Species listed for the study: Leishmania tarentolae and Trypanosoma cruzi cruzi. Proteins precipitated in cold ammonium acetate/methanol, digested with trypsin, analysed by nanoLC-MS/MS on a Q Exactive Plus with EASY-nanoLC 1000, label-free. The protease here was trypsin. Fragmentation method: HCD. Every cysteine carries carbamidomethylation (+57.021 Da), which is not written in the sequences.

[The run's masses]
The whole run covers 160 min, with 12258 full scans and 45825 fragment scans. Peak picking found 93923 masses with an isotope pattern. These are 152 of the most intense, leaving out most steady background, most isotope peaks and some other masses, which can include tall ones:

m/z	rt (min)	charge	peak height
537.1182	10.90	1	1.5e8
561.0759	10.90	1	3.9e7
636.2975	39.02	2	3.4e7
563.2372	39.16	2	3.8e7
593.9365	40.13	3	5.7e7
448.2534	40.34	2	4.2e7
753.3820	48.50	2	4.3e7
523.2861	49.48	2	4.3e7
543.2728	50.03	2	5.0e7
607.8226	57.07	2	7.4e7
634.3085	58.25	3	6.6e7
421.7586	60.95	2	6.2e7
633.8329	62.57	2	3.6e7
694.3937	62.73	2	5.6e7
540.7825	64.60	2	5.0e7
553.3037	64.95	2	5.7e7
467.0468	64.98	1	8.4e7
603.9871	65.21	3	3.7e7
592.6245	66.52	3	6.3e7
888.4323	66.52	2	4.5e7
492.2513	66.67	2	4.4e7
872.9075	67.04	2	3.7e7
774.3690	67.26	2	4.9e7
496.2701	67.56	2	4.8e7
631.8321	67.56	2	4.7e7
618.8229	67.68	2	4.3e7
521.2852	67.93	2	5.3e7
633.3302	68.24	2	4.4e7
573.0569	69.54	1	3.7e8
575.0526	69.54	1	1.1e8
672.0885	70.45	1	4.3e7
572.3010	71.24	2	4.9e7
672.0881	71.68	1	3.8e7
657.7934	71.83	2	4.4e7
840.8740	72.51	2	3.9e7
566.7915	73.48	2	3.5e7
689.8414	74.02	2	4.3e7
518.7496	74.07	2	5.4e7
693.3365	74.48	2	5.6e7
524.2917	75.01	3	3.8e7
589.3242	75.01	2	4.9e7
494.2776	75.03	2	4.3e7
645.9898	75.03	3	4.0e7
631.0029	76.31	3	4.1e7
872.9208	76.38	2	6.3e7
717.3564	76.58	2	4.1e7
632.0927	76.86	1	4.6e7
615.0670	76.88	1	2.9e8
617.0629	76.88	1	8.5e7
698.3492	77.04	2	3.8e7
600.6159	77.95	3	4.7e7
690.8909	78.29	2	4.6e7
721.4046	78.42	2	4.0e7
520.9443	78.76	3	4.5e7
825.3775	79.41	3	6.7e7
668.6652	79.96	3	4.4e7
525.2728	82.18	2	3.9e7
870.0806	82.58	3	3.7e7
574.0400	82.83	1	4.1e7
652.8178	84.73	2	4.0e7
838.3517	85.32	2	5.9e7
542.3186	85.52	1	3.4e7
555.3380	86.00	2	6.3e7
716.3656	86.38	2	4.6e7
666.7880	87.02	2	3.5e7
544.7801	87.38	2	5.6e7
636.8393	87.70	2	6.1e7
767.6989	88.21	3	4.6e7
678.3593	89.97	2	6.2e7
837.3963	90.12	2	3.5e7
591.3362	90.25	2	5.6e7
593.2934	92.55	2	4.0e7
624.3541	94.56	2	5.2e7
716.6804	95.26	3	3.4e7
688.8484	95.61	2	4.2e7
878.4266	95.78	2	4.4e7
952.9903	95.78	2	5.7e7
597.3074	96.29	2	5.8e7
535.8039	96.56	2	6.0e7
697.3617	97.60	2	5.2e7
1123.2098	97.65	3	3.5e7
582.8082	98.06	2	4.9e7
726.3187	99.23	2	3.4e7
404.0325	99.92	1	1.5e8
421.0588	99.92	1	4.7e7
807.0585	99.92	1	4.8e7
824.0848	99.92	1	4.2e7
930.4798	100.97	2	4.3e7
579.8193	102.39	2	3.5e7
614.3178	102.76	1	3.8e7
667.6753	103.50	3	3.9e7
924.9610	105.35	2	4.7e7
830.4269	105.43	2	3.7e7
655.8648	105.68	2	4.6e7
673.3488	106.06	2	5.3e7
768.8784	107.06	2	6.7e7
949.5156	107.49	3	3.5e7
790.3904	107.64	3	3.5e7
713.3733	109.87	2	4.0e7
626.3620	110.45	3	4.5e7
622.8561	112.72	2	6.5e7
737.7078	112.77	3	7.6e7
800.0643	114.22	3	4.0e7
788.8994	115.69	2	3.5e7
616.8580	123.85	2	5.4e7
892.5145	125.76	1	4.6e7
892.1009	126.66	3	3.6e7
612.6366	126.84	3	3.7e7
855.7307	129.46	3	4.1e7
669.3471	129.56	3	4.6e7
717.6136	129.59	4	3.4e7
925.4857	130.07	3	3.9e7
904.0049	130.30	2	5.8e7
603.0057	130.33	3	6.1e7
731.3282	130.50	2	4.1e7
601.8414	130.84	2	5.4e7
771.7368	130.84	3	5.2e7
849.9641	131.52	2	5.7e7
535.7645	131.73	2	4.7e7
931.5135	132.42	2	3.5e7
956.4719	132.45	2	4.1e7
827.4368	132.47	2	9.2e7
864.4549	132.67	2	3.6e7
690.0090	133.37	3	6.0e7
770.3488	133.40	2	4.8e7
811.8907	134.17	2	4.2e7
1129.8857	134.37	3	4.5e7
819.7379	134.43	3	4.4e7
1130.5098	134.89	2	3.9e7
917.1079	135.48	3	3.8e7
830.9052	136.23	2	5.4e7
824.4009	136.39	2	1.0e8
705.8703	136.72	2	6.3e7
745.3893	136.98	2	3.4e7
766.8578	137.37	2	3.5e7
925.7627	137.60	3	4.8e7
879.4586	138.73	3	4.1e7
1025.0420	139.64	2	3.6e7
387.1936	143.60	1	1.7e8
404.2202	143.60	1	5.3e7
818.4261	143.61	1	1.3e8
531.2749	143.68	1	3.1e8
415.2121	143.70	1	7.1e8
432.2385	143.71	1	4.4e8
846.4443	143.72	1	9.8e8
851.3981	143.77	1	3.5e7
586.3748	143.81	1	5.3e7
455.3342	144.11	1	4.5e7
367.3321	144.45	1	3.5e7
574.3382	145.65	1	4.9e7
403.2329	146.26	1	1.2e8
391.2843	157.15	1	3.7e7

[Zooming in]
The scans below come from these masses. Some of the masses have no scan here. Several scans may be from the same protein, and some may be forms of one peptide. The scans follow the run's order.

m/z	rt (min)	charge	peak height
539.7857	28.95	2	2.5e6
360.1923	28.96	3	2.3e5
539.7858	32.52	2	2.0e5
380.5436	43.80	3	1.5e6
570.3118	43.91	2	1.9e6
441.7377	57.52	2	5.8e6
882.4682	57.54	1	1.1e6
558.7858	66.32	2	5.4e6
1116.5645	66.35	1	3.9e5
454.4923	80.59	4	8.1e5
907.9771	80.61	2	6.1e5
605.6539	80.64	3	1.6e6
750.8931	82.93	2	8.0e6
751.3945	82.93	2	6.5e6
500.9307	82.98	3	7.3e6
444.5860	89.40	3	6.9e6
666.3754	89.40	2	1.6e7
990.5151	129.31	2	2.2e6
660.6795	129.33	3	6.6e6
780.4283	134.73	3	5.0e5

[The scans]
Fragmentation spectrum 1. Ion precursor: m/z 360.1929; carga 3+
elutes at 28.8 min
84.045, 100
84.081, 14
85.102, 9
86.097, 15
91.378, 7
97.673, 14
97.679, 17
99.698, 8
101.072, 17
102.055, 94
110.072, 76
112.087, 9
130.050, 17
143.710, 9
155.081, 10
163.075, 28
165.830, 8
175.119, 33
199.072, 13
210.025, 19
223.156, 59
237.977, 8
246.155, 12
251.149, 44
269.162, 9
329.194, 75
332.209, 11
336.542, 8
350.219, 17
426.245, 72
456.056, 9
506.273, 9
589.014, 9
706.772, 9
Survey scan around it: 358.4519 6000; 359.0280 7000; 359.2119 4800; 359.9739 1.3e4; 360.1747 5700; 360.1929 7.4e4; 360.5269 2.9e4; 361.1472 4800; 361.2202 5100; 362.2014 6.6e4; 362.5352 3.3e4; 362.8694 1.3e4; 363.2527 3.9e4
Top candidate: HIVSSEPPGR
ID confidence: secure
Source protein: Uncharacterized protein (LtaPh_2316300, A0A640KGG8)
Peak labels:
84.045, 100 = imm E-H2O
84.081, 14 = none
85.102, 9 = none
86.097, 15 = imm L/I
91.378, 7 = none
97.673, 14 = none
97.679, 17 = none
99.698, 8 = none
101.072, 17 = none
102.055, 94 = imm E
110.072, 76 = imm H
112.087, 9 = imm R-NH3
130.050, 17 = none
143.710, 9 = none
155.081, 10 = PG internal
163.075, 28 = none
165.830, 8 = none
175.119, 33 = y(1)
199.072, 13 = none
210.025, 19 = none
223.156, 59 = a(2)
237.977, 8 = none
246.155, 12 = none
251.149, 44 = b(2)
269.162, 9 = none
329.194, 75 = y(3)
332.209, 11 = b(3)-H2O
336.542, 8 = none
350.219, 17 = b(3)
426.245, 72 = y(4)
456.056, 9 = none
506.273, 9 = b(5)-H2O
589.014, 9 = none
706.772, 9 = none

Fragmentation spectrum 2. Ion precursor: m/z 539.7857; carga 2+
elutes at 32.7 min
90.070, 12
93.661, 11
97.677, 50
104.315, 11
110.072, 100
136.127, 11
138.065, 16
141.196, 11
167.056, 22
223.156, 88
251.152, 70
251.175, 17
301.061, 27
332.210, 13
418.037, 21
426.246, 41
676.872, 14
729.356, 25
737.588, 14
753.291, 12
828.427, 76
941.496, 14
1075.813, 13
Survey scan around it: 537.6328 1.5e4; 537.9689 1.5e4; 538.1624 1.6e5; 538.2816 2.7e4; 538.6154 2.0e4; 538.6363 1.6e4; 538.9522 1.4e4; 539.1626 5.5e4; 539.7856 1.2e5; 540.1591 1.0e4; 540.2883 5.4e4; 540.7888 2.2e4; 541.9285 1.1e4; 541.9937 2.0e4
Top candidate: HIVSSEPPGR
ID confidence: probable
Source protein: Uncharacterized protein (LtaPh_2316300, A0A640KGG8)
Peak labels:
90.070, 12 = none
93.661, 11 = none
97.677, 50 = none
104.315, 11 = none
110.072, 100 = imm H
136.127, 11 = none
138.065, 16 = none
141.196, 11 = none
167.056, 22 = none
223.156, 88 = a(2)
251.152, 70 = b(2)
251.175, 17 = none
301.061, 27 = none
332.210, 13 = b(3)-H2O
418.037, 21 = none
426.246, 41 = y(4)
676.872, 14 = none
729.356, 25 = y(7)
737.588, 14 = none
753.291, 12 = none
828.427, 76 = y(8)
941.496, 14 = y(9)
1075.813, 13 = none

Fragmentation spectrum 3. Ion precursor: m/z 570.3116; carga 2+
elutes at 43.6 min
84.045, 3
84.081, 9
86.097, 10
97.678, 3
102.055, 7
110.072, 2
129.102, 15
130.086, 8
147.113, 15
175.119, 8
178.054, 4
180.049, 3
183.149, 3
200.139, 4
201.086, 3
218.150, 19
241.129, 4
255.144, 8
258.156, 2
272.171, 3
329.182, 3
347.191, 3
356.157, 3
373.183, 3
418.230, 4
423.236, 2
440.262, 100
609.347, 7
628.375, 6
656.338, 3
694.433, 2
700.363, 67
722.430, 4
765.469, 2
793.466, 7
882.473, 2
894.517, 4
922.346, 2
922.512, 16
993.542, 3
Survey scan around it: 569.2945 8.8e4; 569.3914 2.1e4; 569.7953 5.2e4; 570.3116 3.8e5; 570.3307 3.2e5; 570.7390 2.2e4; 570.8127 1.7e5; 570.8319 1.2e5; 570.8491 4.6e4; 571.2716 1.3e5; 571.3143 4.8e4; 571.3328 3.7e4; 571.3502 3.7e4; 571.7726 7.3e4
Top candidate: TRDLVDPAPR
ID confidence: secure
Source protein: Uncharacterized protein (LtaPh_2316300, A0A640KGG8)
Peak labels:
84.045, 3 = none
84.081, 9 = none
86.097, 10 = imm L/I
97.678, 3 = none
102.055, 7 = none
110.072, 2 = none
129.102, 15 = none
130.086, 8 = none
147.113, 15 = none
175.119, 8 = y(1)
178.054, 4 = none
180.049, 3 = none
183.149, 3 = none
200.139, 4 = none
201.086, 3 = none
218.150, 19 = none
241.129, 4 = b(2)-NH3
255.144, 8 = y(2)-NH3
258.156, 2 = b(2)
272.171, 3 = y(2)
329.182, 3 = none
347.191, 3 = none
356.157, 3 = b(3)-NH3
373.183, 3 = b(3)
418.230, 4 = none
423.236, 2 = y(4)-NH3
440.262, 100 = y(4)
609.347, 7 = none
628.375, 6 = none
656.338, 3 = none
694.433, 2 = none
700.363, 67 = b(6)
722.430, 4 = none
765.469, 2 = none
793.466, 7 = none
882.473, 2 = y(8)
894.517, 4 = none
922.346, 2 = none
922.512, 16 = none
993.542, 3 = none
Looks chimeric with: RNPQLLAEAK, charge 2, m/z 570.33; its peaks: y(1) (147.113); y(2) (218.150); y(3) (347.191); y(4) (418.230); b(5) (609.347); b(6) (722.430); b(7) (793.466); b(8) (922.512); b(9) (993.542)

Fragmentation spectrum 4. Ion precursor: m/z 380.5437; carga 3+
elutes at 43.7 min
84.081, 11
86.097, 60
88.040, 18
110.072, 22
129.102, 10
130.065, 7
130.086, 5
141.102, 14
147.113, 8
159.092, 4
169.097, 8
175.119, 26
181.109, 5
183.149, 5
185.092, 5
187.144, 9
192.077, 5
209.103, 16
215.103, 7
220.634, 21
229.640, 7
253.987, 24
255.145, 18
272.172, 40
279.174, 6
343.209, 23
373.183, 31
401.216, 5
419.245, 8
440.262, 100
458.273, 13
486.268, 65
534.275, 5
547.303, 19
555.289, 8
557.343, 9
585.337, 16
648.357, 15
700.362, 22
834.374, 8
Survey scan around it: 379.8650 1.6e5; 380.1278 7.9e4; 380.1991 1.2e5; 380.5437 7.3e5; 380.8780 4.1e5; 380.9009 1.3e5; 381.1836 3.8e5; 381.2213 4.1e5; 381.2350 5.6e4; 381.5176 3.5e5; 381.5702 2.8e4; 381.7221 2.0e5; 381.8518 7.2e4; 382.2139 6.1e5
The same neutral mass as scan 3, at another charge and at about the same time. Recurring here: scan 3's b(3), b(6), y(1), y(2) and y(4).
Top candidate: TRDLVDPAPR
ID confidence: secure
Source protein: Uncharacterized protein (LtaPh_2316300, A0A640KGG8)
Peak labels:
84.081, 11 = none
86.097, 60 = imm L/I
88.040, 18 = imm D
110.072, 22 = none
129.102, 10 = none
130.065, 7 = none
130.086, 5 = none
141.102, 14 = PA-CO internal
147.113, 8 = none
159.092, 4 = none
169.097, 8 = PA internal
175.119, 26 = y(1)
181.109, 5 = none
183.149, 5 = none
185.092, 5 = none
187.144, 9 = none
192.077, 5 = none
209.103, 16 = none
215.103, 7 = VD internal
220.634, 21 = y(4)^2
229.640, 7 = none
253.987, 24 = none
255.145, 18 = y(2)-NH3
272.172, 40 = y(2)
279.174, 6 = none
343.209, 23 = y(3)
373.183, 31 = b(3)
401.216, 5 = none
419.245, 8 = none
440.262, 100 = y(4)
458.273, 13 = a(4)
486.268, 65 = b(4)
534.275, 5 = none
547.303, 19 = none
555.289, 8 = y(5)
557.343, 9 = a(5)
585.337, 16 = b(5)
648.357, 15 = none
700.362, 22 = b(6)
834.374, 8 = none

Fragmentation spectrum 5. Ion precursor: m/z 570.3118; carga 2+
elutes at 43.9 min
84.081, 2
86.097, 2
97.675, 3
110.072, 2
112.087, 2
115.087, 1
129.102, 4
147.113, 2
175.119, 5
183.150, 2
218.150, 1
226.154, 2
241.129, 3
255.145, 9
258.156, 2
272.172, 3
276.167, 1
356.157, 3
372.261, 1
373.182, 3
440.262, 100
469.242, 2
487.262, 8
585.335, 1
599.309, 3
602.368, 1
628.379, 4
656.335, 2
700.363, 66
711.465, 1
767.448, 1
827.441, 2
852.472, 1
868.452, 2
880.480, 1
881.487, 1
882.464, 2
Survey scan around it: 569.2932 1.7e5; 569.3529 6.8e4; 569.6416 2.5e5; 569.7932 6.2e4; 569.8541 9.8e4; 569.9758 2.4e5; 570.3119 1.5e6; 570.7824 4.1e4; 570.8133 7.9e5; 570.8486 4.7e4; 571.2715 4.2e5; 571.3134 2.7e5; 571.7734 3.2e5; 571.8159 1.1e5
The same neutral mass as scan 4, at another charge and at about the same time. Recurring here: that scan's b(3), b(5), b(6), y(1), y(2) and y(4).
Top candidate: TRDLVDPAPR
ID confidence: secure
Source protein: Uncharacterized protein (LtaPh_2316300, A0A640KGG8)
Peak labels:
84.081, 2 = none
86.097, 2 = imm L/I
97.675, 3 = none
110.072, 2 = none
112.087, 2 = imm R-NH3
115.087, 1 = none
129.102, 4 = none
147.113, 2 = none
175.119, 5 = y(1)
183.150, 2 = none
218.150, 1 = none
226.154, 2 = none
241.129, 3 = b(2)-NH3
255.145, 9 = y(2)-NH3
258.156, 2 = b(2)
272.172, 3 = y(2)
276.167, 1 = none
356.157, 3 = b(3)-NH3
372.261, 1 = none
373.182, 3 = b(3)
440.262, 100 = y(4)
469.242, 2 = b(4)-NH3
487.262, 8 = none
585.335, 1 = b(5)
599.309, 3 = none
602.368, 1 = none
628.379, 4 = none
656.335, 2 = none
700.363, 66 = b(6)
711.465, 1 = none
767.448, 1 = y(7)
827.441, 2 = none
852.472, 1 = none
868.452, 2 = b(8)
880.480, 1 = none
881.487, 1 = none
882.464, 2 = y(8)
Looks chimeric with: SAFRHPLAPKDPSQR, charge 3, m/z 569.64; its peaks: y(4) (487.262); b(5) (599.309); y(7) (827.441); b(8) (880.480)

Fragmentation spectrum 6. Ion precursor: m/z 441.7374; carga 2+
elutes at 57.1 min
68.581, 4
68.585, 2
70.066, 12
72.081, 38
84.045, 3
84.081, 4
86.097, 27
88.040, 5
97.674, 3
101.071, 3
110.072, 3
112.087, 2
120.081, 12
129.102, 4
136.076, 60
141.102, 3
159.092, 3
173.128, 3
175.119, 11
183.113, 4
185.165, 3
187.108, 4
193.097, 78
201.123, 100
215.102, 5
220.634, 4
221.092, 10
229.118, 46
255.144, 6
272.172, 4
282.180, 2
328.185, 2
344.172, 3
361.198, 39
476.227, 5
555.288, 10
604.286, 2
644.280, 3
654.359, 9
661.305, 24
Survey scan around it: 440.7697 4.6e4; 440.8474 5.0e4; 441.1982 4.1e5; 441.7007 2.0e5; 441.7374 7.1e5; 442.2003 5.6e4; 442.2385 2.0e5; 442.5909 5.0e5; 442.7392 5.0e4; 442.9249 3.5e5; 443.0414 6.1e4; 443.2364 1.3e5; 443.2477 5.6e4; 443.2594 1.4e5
Compared with scan 5, this peptide measures about 257.15 Da lighter. Recurring here: that scan's y(1) and y(2). Shifted by that mass: scan 5's b(5) to 328.185 (b(3) here).
Top candidate: DLVDPAPR
ID confidence: secure
Source protein: Uncharacterized protein (LtaPh_2316300, A0A640KGG8)
Peak labels:
68.581, 4 = none
68.585, 2 = none
70.066, 12 = imm P
72.081, 38 = imm V
84.045, 3 = none
84.081, 4 = none
86.097, 27 = imm L/I
88.040, 5 = a(1)
97.674, 3 = none
101.071, 3 = none
110.072, 3 = none
112.087, 2 = imm R-NH3
120.081, 12 = none
129.102, 4 = none
136.076, 60 = none
141.102, 3 = none
159.092, 3 = none
173.128, 3 = none
175.119, 11 = y(1)
183.113, 4 = none
185.165, 3 = none
187.108, 4 = VD-CO internal
193.097, 78 = none
201.123, 100 = a(2)
215.102, 5 = VD internal
220.634, 4 = y(4)^2
221.092, 10 = none
229.118, 46 = b(2)
255.144, 6 = y(2)-NH3
272.172, 4 = y(2)
282.180, 2 = none
328.185, 2 = b(3)
344.172, 3 = none
361.198, 39 = none
476.227, 5 = none
555.288, 10 = y(5)
604.286, 2 = none
644.280, 3 = none
654.359, 9 = y(6)
661.305, 24 = none

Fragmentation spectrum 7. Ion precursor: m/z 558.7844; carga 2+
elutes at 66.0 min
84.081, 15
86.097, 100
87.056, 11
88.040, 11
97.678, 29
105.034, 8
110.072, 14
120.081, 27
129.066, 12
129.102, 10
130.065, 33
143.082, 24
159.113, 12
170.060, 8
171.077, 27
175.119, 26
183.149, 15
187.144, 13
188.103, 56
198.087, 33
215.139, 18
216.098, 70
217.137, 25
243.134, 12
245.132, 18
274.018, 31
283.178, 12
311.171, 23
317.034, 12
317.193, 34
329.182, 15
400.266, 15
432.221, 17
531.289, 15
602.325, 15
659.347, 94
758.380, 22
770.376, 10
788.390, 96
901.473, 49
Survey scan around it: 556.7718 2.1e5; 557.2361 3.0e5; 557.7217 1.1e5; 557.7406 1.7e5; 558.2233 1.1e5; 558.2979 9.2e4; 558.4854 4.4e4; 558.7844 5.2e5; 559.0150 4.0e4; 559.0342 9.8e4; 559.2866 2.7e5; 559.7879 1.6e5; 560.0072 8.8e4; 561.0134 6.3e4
Top candidate: NTLEGAVDAAR
ID confidence: secure
Source protein: Uncharacterized protein (LtaPh_2316300, A0A640KGG8)
Peak labels:
84.081, 15 = none
86.097, 100 = imm L/I
87.056, 11 = a(1)
88.040, 11 = imm D
97.678, 29 = none
105.034, 8 = none
110.072, 14 = none
120.081, 27 = none
129.066, 12 = GA internal
129.102, 10 = none
130.065, 33 = none
143.082, 24 = AA internal
159.113, 12 = none
170.060, 8 = none
171.077, 27 = none
175.119, 26 = y(1)
183.149, 15 = none
187.144, 13 = TL-CO internal
188.103, 56 = a(2)
198.087, 33 = b(2)-H2O
215.139, 18 = TL internal
216.098, 70 = b(2)
217.137, 25 = none
243.134, 12 = LE internal
245.132, 18 = none
274.018, 31 = none
283.178, 12 = none
311.171, 23 = b(3)-H2O
317.034, 12 = none
317.193, 34 = y(3)
329.182, 15 = b(3)
400.266, 15 = none
432.221, 17 = y(4)
531.289, 15 = y(5)
602.325, 15 = y(6)
659.347, 94 = y(7)
758.380, 22 = none
770.376, 10 = y(8)-H2O
788.390, 96 = y(8)
901.473, 49 = y(9)

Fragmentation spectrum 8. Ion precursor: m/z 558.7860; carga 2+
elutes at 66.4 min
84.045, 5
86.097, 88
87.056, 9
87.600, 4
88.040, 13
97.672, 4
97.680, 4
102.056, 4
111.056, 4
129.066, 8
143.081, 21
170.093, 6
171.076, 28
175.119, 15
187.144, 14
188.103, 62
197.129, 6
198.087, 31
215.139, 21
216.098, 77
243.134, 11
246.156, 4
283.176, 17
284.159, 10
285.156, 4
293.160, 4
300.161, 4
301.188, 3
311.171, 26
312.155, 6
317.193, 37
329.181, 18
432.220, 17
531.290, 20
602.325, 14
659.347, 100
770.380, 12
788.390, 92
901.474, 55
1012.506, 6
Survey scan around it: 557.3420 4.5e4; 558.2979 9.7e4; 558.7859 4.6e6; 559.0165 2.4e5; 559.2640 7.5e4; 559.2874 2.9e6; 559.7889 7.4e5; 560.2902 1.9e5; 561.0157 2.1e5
Same precursor as scan 7 and at about the same time. Shared peaks include that scan's y(1), y(3), y(4), y(5), y(6), y(7), y(8) and y(9).
Top candidate: NTLEGAVDAAR
ID confidence: secure
Source protein: Uncharacterized protein (LtaPh_2316300, A0A640KGG8)
Peak labels:
84.045, 5 = imm E-H2O
86.097, 88 = imm L/I
87.056, 9 = a(1)
87.600, 4 = none
88.040, 13 = imm D
97.672, 4 = none
97.680, 4 = none
102.056, 4 = imm E
111.056, 4 = none
129.066, 8 = GA internal
143.081, 21 = AA internal
170.093, 6 = none
171.076, 28 = none
175.119, 15 = y(1)
187.144, 14 = TL-CO internal
188.103, 62 = a(2)
197.129, 6 = TL-H2O internal
198.087, 31 = b(2)-H2O
215.139, 21 = TL internal
216.098, 77 = b(2)
243.134, 11 = LE internal
246.156, 4 = y(2)
283.176, 17 = none
284.159, 10 = none
285.156, 4 = none
293.160, 4 = none
300.161, 4 = none
301.188, 3 = a(3)
311.171, 26 = b(3)-H2O
312.155, 6 = b(3)-NH3
317.193, 37 = y(3)
329.181, 18 = b(3)
432.220, 17 = y(4)
531.290, 20 = y(5)
602.325, 14 = y(6)
659.347, 100 = y(7)
770.380, 12 = y(8)-H2O
788.390, 92 = y(8)
901.474, 55 = y(9)
1012.506, 6 = none

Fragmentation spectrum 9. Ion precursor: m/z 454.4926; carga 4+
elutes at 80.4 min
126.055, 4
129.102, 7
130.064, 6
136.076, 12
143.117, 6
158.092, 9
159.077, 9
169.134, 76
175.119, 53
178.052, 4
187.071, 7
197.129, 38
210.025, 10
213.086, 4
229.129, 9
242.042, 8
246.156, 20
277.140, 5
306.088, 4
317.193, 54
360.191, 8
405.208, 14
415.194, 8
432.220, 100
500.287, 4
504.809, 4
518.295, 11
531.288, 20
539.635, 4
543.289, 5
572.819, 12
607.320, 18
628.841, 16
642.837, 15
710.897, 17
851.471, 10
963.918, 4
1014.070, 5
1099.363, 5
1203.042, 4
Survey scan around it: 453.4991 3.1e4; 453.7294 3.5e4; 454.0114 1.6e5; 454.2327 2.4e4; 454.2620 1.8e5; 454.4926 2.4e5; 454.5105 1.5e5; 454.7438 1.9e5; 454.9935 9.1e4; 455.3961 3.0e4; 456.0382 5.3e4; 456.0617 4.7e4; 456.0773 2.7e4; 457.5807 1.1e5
Compared with scan 8, the neutral mass is about 698.38 Da heavier. The peaks in common include that scan's y(1), y(2), y(3), y(4) and y(5).
Top candidate: GTRIDRNTLEGAVDAAR
ID confidence: secure
Source protein: Uncharacterized protein (LtaPh_2316300, A0A640KGG8)
Peak labels:
126.055, 4 = none
129.102, 7 = none
130.064, 6 = none
136.076, 12 = none
143.117, 6 = none
158.092, 9 = b(3)^2
159.077, 9 = b(2)
169.134, 76 = none
175.119, 53 = y(1)
178.052, 4 = none
187.071, 7 = EG internal
197.129, 38 = none
210.025, 10 = none
213.086, 4 = none
229.129, 9 = y(2)-NH3
242.042, 8 = none
246.156, 20 = y(2)
277.140, 5 = none
306.088, 4 = none
317.193, 54 = y(3)
360.191, 8 = none
405.208, 14 = none
415.194, 8 = y(4)-NH3
432.220, 100 = y(4)
500.287, 4 = none
504.809, 4 = none
518.295, 11 = none
531.288, 20 = y(5)
539.635, 4 = none
543.289, 5 = b(5)
572.819, 12 = none
607.320, 18 = b(11)^2
628.841, 16 = none
642.837, 15 = b(12)^2
710.897, 17 = none
851.471, 10 = none
963.918, 4 = none
1014.070, 5 = none
1099.363, 5 = none
1203.042, 4 = none

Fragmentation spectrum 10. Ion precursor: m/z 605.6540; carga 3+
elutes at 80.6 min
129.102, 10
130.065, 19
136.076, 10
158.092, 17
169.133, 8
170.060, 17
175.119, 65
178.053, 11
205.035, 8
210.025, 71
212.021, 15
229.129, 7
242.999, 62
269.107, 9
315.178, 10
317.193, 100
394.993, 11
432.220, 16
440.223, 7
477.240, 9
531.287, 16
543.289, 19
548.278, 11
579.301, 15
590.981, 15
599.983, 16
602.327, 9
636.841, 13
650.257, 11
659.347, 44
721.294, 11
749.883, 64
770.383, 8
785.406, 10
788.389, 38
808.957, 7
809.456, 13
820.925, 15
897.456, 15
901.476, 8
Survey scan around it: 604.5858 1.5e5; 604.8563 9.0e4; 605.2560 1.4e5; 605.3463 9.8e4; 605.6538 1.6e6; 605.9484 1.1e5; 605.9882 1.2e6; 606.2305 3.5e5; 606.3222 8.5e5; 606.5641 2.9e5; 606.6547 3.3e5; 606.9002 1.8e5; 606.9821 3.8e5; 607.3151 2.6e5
Same neutral mass as scan 9, at another charge and at about the same time. Recurring here: that scan's b(3)^2, b(5), y(1), y(3), y(4) and y(5).
Top candidate: GTRIDRNTLEGAVDAAR
ID confidence: secure
Source protein: Uncharacterized protein (LtaPh_2316300, A0A640KGG8)
Peak labels:
129.102, 10 = none
130.065, 19 = none
136.076, 10 = none
158.092, 17 = b(3)^2
169.133, 8 = none
170.060, 17 = none
175.119, 65 = y(1)
178.053, 11 = none
205.035, 8 = none
210.025, 71 = none
212.021, 15 = none
229.129, 7 = y(2)-NH3
242.999, 62 = none
269.107, 9 = none
315.178, 10 = b(3)
317.193, 100 = y(3)
394.993, 11 = none
432.220, 16 = y(4)
440.223, 7 = none
477.240, 9 = none
531.287, 16 = y(5)
543.289, 19 = b(5)
548.278, 11 = none
579.301, 15 = none
590.981, 15 = none
599.983, 16 = parent-NH3^3
602.327, 9 = y(6)
636.841, 13 = y(12)^2
650.257, 11 = none
659.347, 44 = y(7)
721.294, 11 = none
749.883, 64 = b(14)^2
770.383, 8 = y(8)-H2O
785.406, 10 = b(15)^2
788.389, 38 = y(8)
808.957, 7 = none
809.456, 13 = none
820.925, 15 = b(16)^2
897.456, 15 = b(8)-NH3
901.476, 8 = y(9)

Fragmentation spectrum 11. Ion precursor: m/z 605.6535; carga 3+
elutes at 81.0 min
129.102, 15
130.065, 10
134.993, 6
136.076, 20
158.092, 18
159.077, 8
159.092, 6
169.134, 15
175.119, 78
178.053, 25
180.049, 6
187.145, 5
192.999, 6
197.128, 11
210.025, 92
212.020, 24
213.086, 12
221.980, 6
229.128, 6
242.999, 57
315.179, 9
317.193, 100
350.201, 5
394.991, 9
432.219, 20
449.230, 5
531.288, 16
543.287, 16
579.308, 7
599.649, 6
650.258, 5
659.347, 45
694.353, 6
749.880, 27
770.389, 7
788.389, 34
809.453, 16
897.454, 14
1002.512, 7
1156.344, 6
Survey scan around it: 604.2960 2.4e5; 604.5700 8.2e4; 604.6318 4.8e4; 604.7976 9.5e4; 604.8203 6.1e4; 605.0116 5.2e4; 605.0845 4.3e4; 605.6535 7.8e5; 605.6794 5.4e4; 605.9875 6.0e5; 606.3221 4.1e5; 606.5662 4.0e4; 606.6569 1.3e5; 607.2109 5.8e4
The same precursor as scan 10 and at about the same time. The peaks in common include scan 10's b(5), b(14)^2, y(1), y(3), y(4), y(5), y(7) and y(8).
Top candidate: GTRIDRNTLEGAVDAAR
ID confidence: secure
Source protein: Uncharacterized protein (LtaPh_2316300, A0A640KGG8)
Peak labels:
129.102, 15 = none
130.065, 10 = none
134.993, 6 = none
136.076, 20 = none
158.092, 18 = b(3)^2
159.077, 8 = b(2)
159.092, 6 = none
169.134, 15 = none
175.119, 78 = y(1)
178.053, 25 = none
180.049, 6 = none
187.145, 5 = none
192.999, 6 = none
197.128, 11 = none
210.025, 92 = none
212.020, 24 = none
213.086, 12 = none
221.980, 6 = none
229.128, 6 = y(2)-NH3
242.999, 57 = none
315.179, 9 = b(3)
317.193, 100 = y(3)
350.201, 5 = b(6)^2
394.991, 9 = none
432.219, 20 = y(4)
449.230, 5 = b(8)-NH3^2
531.288, 16 = y(5)
543.287, 16 = b(5)
579.308, 7 = none
599.649, 6 = parent-H2O^3
650.258, 5 = none
659.347, 45 = y(7)
694.353, 6 = y(13)^2
749.880, 27 = b(14)^2
770.389, 7 = y(8)-H2O
788.389, 34 = y(8)
809.453, 16 = none
897.454, 14 = b(8)-NH3
1002.512, 7 = y(10)
1156.344, 6 = none

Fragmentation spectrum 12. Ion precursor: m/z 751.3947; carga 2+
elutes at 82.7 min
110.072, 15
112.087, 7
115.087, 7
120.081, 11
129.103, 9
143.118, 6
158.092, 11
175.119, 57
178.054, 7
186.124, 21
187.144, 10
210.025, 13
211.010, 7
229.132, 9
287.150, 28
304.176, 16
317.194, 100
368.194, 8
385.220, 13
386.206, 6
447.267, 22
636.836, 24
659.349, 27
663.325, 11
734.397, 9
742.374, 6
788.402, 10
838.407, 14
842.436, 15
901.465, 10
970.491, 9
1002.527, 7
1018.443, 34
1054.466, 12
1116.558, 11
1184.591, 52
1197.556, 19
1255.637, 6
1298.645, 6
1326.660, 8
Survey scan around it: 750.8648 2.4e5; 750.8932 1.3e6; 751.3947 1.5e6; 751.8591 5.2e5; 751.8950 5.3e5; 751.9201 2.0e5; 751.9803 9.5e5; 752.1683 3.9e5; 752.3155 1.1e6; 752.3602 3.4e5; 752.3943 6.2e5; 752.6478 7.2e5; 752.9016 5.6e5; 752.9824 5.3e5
Top candidate: IDRNTLEGAVDAAR via the M+1 peak
ID confidence: secure
Source protein: Uncharacterized protein (LtaPh_2316300, A0A640KGG8)
Peak labels:
110.072, 15 = none
112.087, 7 = imm R-NH3
115.087, 7 = none
120.081, 11 = none
129.103, 9 = none
143.118, 6 = none
158.092, 11 = y(1)-NH3
175.119, 57 = y(1)
178.054, 7 = none
186.124, 21 = none
187.144, 10 = none
210.025, 13 = none
211.010, 7 = none
229.132, 9 = y(2)-NH3
287.150, 28 = none
304.176, 16 = none
317.194, 100 = y(3)
368.194, 8 = b(3)-NH3
385.220, 13 = b(3)
386.206, 6 = none
447.267, 22 = none
636.836, 24 = y(12)^2
659.349, 27 = y(7)
663.325, 11 = none
734.397, 9 = none
742.374, 6 = parent-NH3^2
788.402, 10 = y(8)
838.407, 14 = none
842.436, 15 = b(7)
901.465, 10 = y(9)
970.491, 9 = b(9)
1002.527, 7 = y(10)
1018.443, 34 = none
1054.466, 12 = none
1116.558, 11 = y(11)
1184.591, 52 = b(11)
1197.556, 19 = none
1255.637, 6 = b(12)
1298.645, 6 = none
1326.660, 8 = b(13)

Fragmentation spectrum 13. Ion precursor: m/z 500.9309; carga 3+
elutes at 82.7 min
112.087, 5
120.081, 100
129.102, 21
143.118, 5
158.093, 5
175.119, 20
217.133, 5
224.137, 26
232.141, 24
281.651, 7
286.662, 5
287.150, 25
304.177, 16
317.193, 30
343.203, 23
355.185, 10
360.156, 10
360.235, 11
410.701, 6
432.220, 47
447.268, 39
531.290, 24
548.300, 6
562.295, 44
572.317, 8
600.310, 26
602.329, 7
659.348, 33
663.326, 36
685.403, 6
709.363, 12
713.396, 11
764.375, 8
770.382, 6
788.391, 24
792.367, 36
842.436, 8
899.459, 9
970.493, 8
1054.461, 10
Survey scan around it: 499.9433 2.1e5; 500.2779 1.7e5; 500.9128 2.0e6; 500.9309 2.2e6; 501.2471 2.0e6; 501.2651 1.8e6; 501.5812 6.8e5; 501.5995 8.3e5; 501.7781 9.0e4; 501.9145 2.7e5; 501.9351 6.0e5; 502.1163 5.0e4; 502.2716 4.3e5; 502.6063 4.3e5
Relative to scan 11, this peptide measures about 314.17 Da lighter. Recurring here: scan 11's y(1), y(3), y(4), y(5), y(7) and y(8).
Top candidate: IDRNTLEGAVDAAR
ID confidence: secure
Source protein: Uncharacterized protein (LtaPh_2316300, A0A640KGG8)
Peak labels:
112.087, 5 = imm R-NH3
120.081, 100 = none
129.102, 21 = none
143.118, 5 = none
158.093, 5 = y(1)-NH3
175.119, 20 = y(1)
217.133, 5 = none
224.137, 26 = none
232.141, 24 = none
281.651, 7 = none
286.662, 5 = none
287.150, 25 = none
304.177, 16 = none
317.193, 30 = y(3)
343.203, 23 = none
355.185, 10 = none
360.156, 10 = none
360.235, 11 = none
410.701, 6 = none
432.220, 47 = y(4)
447.268, 39 = none
531.290, 24 = y(5)
548.300, 6 = none
562.295, 44 = none
572.317, 8 = a(5)
600.310, 26 = b(5)
602.329, 7 = y(6)
659.348, 33 = y(7)
663.326, 36 = none
685.403, 6 = a(6)
709.363, 12 = none
713.396, 11 = b(6)
764.375, 8 = none
770.382, 6 = y(8)-H2O
788.391, 24 = y(8)
792.367, 36 = none
842.436, 8 = b(7)
899.459, 9 = b(8)
970.493, 8 = b(9)
1054.461, 10 = none
Looks chimeric with: FRPFDEFDSKGR, charge 3, m/z 500.91; its peaks: y(2) (232.141); b(2) (304.177); y(3) (360.235); y(4) (447.268); b(4) (548.300); y(5) (562.295); b(5) (663.326); y(6) (709.363); b(6) (792.367); b(8) (1054.461)

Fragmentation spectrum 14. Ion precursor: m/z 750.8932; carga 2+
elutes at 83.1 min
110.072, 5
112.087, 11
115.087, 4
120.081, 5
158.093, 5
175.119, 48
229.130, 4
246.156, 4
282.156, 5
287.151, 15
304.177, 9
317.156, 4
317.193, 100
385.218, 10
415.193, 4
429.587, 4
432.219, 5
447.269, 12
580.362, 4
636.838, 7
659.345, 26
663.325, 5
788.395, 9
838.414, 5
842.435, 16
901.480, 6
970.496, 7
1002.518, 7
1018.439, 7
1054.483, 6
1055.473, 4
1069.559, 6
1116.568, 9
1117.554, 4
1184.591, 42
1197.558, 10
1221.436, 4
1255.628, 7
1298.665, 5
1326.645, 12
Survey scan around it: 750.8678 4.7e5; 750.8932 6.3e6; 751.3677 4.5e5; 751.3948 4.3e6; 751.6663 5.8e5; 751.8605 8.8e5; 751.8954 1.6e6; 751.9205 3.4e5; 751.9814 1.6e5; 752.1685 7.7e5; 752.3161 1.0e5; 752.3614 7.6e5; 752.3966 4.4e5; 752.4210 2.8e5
Same neutral mass as scan 13, at another charge and at about the same time. Shared peaks include that scan's b(7), b(9), y(1), y(3), y(4), y(7) and y(8).
Top candidate: IDRNTLEGAVDAAR
ID confidence: secure
Source protein: Uncharacterized protein (LtaPh_2316300, A0A640KGG8)
Peak labels:
110.072, 5 = none
112.087, 11 = imm R-NH3
115.087, 4 = none
120.081, 5 = none
158.093, 5 = y(1)-NH3
175.119, 48 = y(1)
229.130, 4 = y(2)-NH3
246.156, 4 = y(2)
282.156, 5 = none
287.151, 15 = none
304.177, 9 = none
317.156, 4 = none
317.193, 100 = y(3)
385.218, 10 = b(3)
415.193, 4 = y(4)-NH3
429.587, 4 = none
432.219, 5 = y(4)
447.269, 12 = none
580.362, 4 = none
636.838, 7 = y(12)^2
659.345, 26 = y(7)
663.325, 5 = none
788.395, 9 = y(8)
838.414, 5 = none
842.435, 16 = b(7)
901.480, 6 = y(9)
970.496, 7 = b(9)
1002.518, 7 = y(10)
1018.439, 7 = none
1054.483, 6 = none
1055.473, 4 = none
1069.559, 6 = b(10)
1116.568, 9 = y(11)
1117.554, 4 = none
1184.591, 42 = b(11)
1197.558, 10 = none
1221.436, 4 = none
1255.628, 7 = b(12)
1298.665, 5 = a(13)
1326.645, 12 = b(13)

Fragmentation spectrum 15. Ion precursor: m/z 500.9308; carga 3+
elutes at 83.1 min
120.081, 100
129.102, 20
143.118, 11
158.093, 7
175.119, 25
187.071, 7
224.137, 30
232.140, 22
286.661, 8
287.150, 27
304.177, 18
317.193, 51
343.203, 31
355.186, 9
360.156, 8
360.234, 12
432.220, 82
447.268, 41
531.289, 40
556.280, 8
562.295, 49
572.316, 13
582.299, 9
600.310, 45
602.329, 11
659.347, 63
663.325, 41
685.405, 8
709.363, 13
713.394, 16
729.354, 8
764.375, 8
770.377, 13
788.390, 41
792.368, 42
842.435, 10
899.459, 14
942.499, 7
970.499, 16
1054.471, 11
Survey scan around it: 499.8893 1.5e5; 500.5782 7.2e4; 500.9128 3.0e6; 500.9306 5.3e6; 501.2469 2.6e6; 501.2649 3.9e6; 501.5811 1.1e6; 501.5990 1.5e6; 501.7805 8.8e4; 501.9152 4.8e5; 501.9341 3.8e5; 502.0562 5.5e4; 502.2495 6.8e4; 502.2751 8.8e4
The same precursor as scan 13 and at about the same time. Shared peaks include that scan's b(9), y(1), y(3), y(4), y(5), y(6), y(7) and y(8).
Top candidate: IDRNTLEGAVDAAR
ID confidence: secure
Source protein: Uncharacterized protein (LtaPh_2316300, A0A640KGG8)
Peak labels:
120.081, 100 = none
129.102, 20 = none
143.118, 11 = none
158.093, 7 = y(1)-NH3
175.119, 25 = y(1)
187.071, 7 = EG internal
224.137, 30 = none
232.140, 22 = none
286.661, 8 = none
287.150, 27 = none
304.177, 18 = none
317.193, 51 = y(3)
343.203, 31 = none
355.186, 9 = none
360.156, 8 = none
360.234, 12 = none
432.220, 82 = y(4)
447.268, 41 = none
531.289, 40 = y(5)
556.280, 8 = none
562.295, 49 = none
572.316, 13 = a(5)
582.299, 9 = b(5)-H2O
600.310, 45 = b(5)
602.329, 11 = y(6)
659.347, 63 = y(7)
663.325, 41 = none
685.405, 8 = none
709.363, 13 = none
713.394, 16 = b(6)
729.354, 8 = none
764.375, 8 = none
770.377, 13 = y(8)-H2O
788.390, 41 = y(8)
792.368, 42 = none
842.435, 10 = b(7)
899.459, 14 = b(8)
942.499, 7 = a(9)
970.499, 16 = b(9)
1054.471, 11 = none
Looks chimeric with: FRPFDEFDSKGR, charge 3, m/z 500.91; its peaks: y(2) (232.140); b(2) (304.177); y(3) (360.234); y(4) (447.268); y(5) (562.295); b(5) (663.325); y(6) (709.363); b(6) (792.368)

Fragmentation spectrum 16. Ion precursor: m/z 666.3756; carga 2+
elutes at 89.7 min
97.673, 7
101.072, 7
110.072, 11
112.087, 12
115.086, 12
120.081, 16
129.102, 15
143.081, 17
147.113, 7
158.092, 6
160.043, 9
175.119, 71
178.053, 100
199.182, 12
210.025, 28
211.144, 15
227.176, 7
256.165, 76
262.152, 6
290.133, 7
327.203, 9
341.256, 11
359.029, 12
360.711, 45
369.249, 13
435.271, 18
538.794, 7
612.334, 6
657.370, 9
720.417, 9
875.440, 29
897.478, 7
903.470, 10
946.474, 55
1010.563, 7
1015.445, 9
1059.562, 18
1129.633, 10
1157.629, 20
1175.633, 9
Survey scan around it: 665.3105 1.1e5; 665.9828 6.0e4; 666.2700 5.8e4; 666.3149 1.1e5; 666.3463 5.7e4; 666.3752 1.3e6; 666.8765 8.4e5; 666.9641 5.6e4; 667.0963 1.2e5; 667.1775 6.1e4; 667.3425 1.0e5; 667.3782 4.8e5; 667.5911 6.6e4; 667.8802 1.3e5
Top candidate: AALIAGDRELFR
ID confidence: secure
Source protein: Uncharacterized protein (LtaPh_2316300, A0A640KGG8)
Peak labels:
97.673, 7 = none
101.072, 7 = none
110.072, 11 = none
112.087, 12 = imm R-NH3
115.086, 12 = a(2)
120.081, 16 = imm F
129.102, 15 = none
143.081, 17 = b(2)
147.113, 7 = none
158.092, 6 = y(1)-NH3
160.043, 9 = none
175.119, 71 = y(1)
178.053, 100 = none
199.182, 12 = LI-CO internal
210.025, 28 = none
211.144, 15 = none
227.176, 7 = LI internal
256.165, 76 = b(3)
262.152, 6 = none
290.133, 7 = none
327.203, 9 = none
341.256, 11 = a(4)
359.029, 12 = none
360.711, 45 = none
369.249, 13 = b(4)
435.271, 18 = y(3)
538.794, 7 = y(9)^2
612.334, 6 = b(7)
657.370, 9 = parent-H2O^2
720.417, 9 = y(5)
875.440, 29 = y(7)-NH3
897.478, 7 = b(9)
903.470, 10 = none
946.474, 55 = y(8)-NH3
1010.563, 7 = b(10)
1015.445, 9 = none
1059.562, 18 = y(9)-NH3
1129.633, 10 = a(11)
1157.629, 20 = b(11)
1175.633, 9 = none

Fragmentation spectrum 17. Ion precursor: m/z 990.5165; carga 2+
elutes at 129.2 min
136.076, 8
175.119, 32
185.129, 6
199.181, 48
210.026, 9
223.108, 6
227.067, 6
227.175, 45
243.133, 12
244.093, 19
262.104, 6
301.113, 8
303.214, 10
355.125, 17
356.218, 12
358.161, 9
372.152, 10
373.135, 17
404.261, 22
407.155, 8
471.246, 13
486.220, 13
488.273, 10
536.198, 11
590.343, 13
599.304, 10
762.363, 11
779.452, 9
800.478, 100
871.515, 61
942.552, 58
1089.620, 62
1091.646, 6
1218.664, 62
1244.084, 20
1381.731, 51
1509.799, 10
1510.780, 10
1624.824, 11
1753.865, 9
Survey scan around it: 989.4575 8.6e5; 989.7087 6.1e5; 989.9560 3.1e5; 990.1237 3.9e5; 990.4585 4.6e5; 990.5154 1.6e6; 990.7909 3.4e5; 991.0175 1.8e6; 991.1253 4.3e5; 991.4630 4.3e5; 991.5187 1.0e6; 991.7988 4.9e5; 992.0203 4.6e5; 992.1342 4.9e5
Top candidate: LLEDQYEFAAPLWTKR
ID confidence: secure
Source protein: Uncharacterized protein (LtaPh_2316300, A0A640KGG8)
Peak labels:
136.076, 8 = imm Y
175.119, 32 = y(1)
185.129, 6 = none
199.181, 48 = a(2)
210.026, 9 = none
223.108, 6 = none
227.067, 6 = none
227.175, 45 = b(2)
243.133, 12 = LE internal
244.093, 19 = DQ internal
262.104, 6 = none
301.113, 8 = none
303.214, 10 = y(2)
355.125, 17 = EDQ-H2O internal
356.218, 12 = b(3)
358.161, 9 = LED internal
372.152, 10 = none
373.135, 17 = EDQ internal
404.261, 22 = y(3)
407.155, 8 = DQY internal
471.246, 13 = b(4)
486.220, 13 = LEDQ internal
488.273, 10 = none
536.198, 11 = EDQY internal
590.343, 13 = y(4)
599.304, 10 = b(5)
762.363, 11 = b(6)
779.452, 9 = none
800.478, 100 = y(6)
871.515, 61 = y(7)
942.552, 58 = y(8)
1089.620, 62 = y(9)
1091.646, 6 = none
1218.664, 62 = y(10)
1244.084, 20 = none
1381.731, 51 = y(11)
1509.799, 10 = y(12)
1510.780, 10 = none
1624.824, 11 = y(13)
1753.865, 9 = y(14)

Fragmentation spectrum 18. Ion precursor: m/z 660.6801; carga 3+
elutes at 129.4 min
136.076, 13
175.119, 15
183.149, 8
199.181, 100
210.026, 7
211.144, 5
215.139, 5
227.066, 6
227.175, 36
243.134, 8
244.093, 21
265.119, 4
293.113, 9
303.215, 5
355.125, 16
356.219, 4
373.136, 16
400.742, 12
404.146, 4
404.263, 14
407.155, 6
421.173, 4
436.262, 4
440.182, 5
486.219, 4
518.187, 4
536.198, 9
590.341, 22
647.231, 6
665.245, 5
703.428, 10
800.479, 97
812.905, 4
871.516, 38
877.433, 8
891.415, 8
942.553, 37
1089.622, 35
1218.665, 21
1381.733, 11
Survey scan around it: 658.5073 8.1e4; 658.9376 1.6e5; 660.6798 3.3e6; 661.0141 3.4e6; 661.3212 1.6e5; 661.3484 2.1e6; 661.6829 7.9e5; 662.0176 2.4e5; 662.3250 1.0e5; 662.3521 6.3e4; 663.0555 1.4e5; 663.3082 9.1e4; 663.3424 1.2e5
The same neutral mass as scan 17, in a different charge state and at about the same time. The peaks in common include that scan's y(3), y(4), y(6), y(7), y(8), y(9), y(10) and y(11).
Top candidate: LLEDQYEFAAPLWTKR
ID confidence: secure
Source protein: Uncharacterized protein (LtaPh_2316300, A0A640KGG8)
Peak labels:
136.076, 13 = imm Y
175.119, 15 = y(1)
183.149, 8 = PL-CO internal
199.181, 100 = a(2)
210.026, 7 = none
211.144, 5 = PL internal
215.139, 5 = LE-CO internal
227.066, 6 = none
227.175, 36 = b(2)
243.134, 8 = LE internal
244.093, 21 = DQ internal
265.119, 4 = YE-CO internal
293.113, 9 = YE internal
303.215, 5 = y(2)
355.125, 16 = EDQ-H2O internal
356.219, 4 = b(3)
373.136, 16 = EDQ internal
400.742, 12 = y(6)^2
404.146, 4 = none
404.263, 14 = y(3)
407.155, 6 = DQY internal
421.173, 4 = QYE internal
436.262, 4 = y(7)^2
440.182, 5 = YEF internal
486.219, 4 = LEDQ internal
518.187, 4 = none
536.198, 9 = EDQY internal
590.341, 22 = y(4)
647.231, 6 = none
665.245, 5 = none
703.428, 10 = y(5)
800.479, 97 = y(6)
812.905, 4 = y(13)^2
871.516, 38 = y(7)
877.433, 8 = y(14)^2
891.415, 8 = b(7)
942.553, 37 = y(8)
1089.622, 35 = y(9)
1218.665, 21 = y(10)
1381.733, 11 = y(11)

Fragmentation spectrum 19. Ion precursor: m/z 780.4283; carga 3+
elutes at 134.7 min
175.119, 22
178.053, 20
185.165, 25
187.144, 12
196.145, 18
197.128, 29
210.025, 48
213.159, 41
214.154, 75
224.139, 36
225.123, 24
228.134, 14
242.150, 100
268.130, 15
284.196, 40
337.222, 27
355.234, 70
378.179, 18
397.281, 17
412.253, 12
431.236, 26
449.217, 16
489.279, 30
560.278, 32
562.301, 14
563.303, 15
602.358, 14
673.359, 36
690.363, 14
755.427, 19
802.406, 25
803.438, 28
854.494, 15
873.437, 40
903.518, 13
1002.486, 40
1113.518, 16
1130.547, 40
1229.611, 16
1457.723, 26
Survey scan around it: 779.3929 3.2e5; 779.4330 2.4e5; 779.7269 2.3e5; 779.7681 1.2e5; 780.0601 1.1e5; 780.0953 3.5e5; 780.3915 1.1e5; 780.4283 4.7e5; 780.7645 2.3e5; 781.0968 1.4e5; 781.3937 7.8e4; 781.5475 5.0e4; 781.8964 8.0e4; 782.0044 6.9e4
Top candidate: no confident match
A peptide near this m/z would explain some peaks: VLAIQPCNCETFVLQLACAK, charge 3, m/z 779.06; its peaks: b(2) (213.159); b(3) (284.196); y(3) (378.179); b(4) (397.281); y(4) (449.217); y(5) (562.301); y(6) (690.363)

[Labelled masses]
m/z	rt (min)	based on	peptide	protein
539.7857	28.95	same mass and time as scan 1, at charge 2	HIVSSEPPGR	Uncharacterized protein (A0A640KGG8)
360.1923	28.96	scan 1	HIVSSEPPGR	Uncharacterized protein (A0A640KGG8)
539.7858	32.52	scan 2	HIVSSEPPGR	Uncharacterized protein (A0A640KGG8)
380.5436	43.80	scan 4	TRDLVDPAPR	Uncharacterized protein (A0A640KGG8)
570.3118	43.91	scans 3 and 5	TRDLVDPAPR	Uncharacterized protein (A0A640KGG8)
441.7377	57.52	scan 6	DLVDPAPR	Uncharacterized protein (A0A640KGG8)
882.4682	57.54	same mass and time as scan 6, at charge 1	DLVDPAPR	Uncharacterized protein (A0A640KGG8)
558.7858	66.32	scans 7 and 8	NTLEGAVDAAR	Uncharacterized protein (A0A640KGG8)
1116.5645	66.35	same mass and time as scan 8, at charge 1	NTLEGAVDAAR	Uncharacterized protein (A0A640KGG8)
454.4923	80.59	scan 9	GTRIDRNTLEGAVDAAR	Uncharacterized protein (A0A640KGG8)
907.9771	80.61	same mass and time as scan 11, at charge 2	GTRIDRNTLEGAVDAAR	Uncharacterized protein (A0A640KGG8)
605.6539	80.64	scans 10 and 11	GTRIDRNTLEGAVDAAR	Uncharacterized protein (A0A640KGG8)
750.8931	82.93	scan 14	IDRNTLEGAVDAAR	Uncharacterized protein (A0A640KGG8)
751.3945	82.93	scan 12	IDRNTLEGAVDAAR via the M+1 peak	Uncharacterized protein (A0A640KGG8)
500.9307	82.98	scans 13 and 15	IDRNTLEGAVDAAR	Uncharacterized protein (A0A640KGG8)
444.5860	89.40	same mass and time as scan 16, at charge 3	AALIAGDRELFR	Uncharacterized protein (A0A640KGG8)
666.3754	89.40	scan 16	AALIAGDRELFR	Uncharacterized protein (A0A640KGG8)
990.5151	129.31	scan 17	LLEDQYEFAAPLWTKR	Uncharacterized protein (A0A640KGG8)
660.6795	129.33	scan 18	LLEDQYEFAAPLWTKR	Uncharacterized protein (A0A640KGG8)
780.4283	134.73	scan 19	unknown	-

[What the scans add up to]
- Scans 1, 2, 3, 4, 5, 6, 7, 8, 9, 10, 11, 12, 13, 14, 15, 16, 17 and 18: 8 peptides of Uncharacterized protein (LtaPh_2316300, A0A640KGG8). These scans cover residues 698-719 and 733-775 of its 778 residues.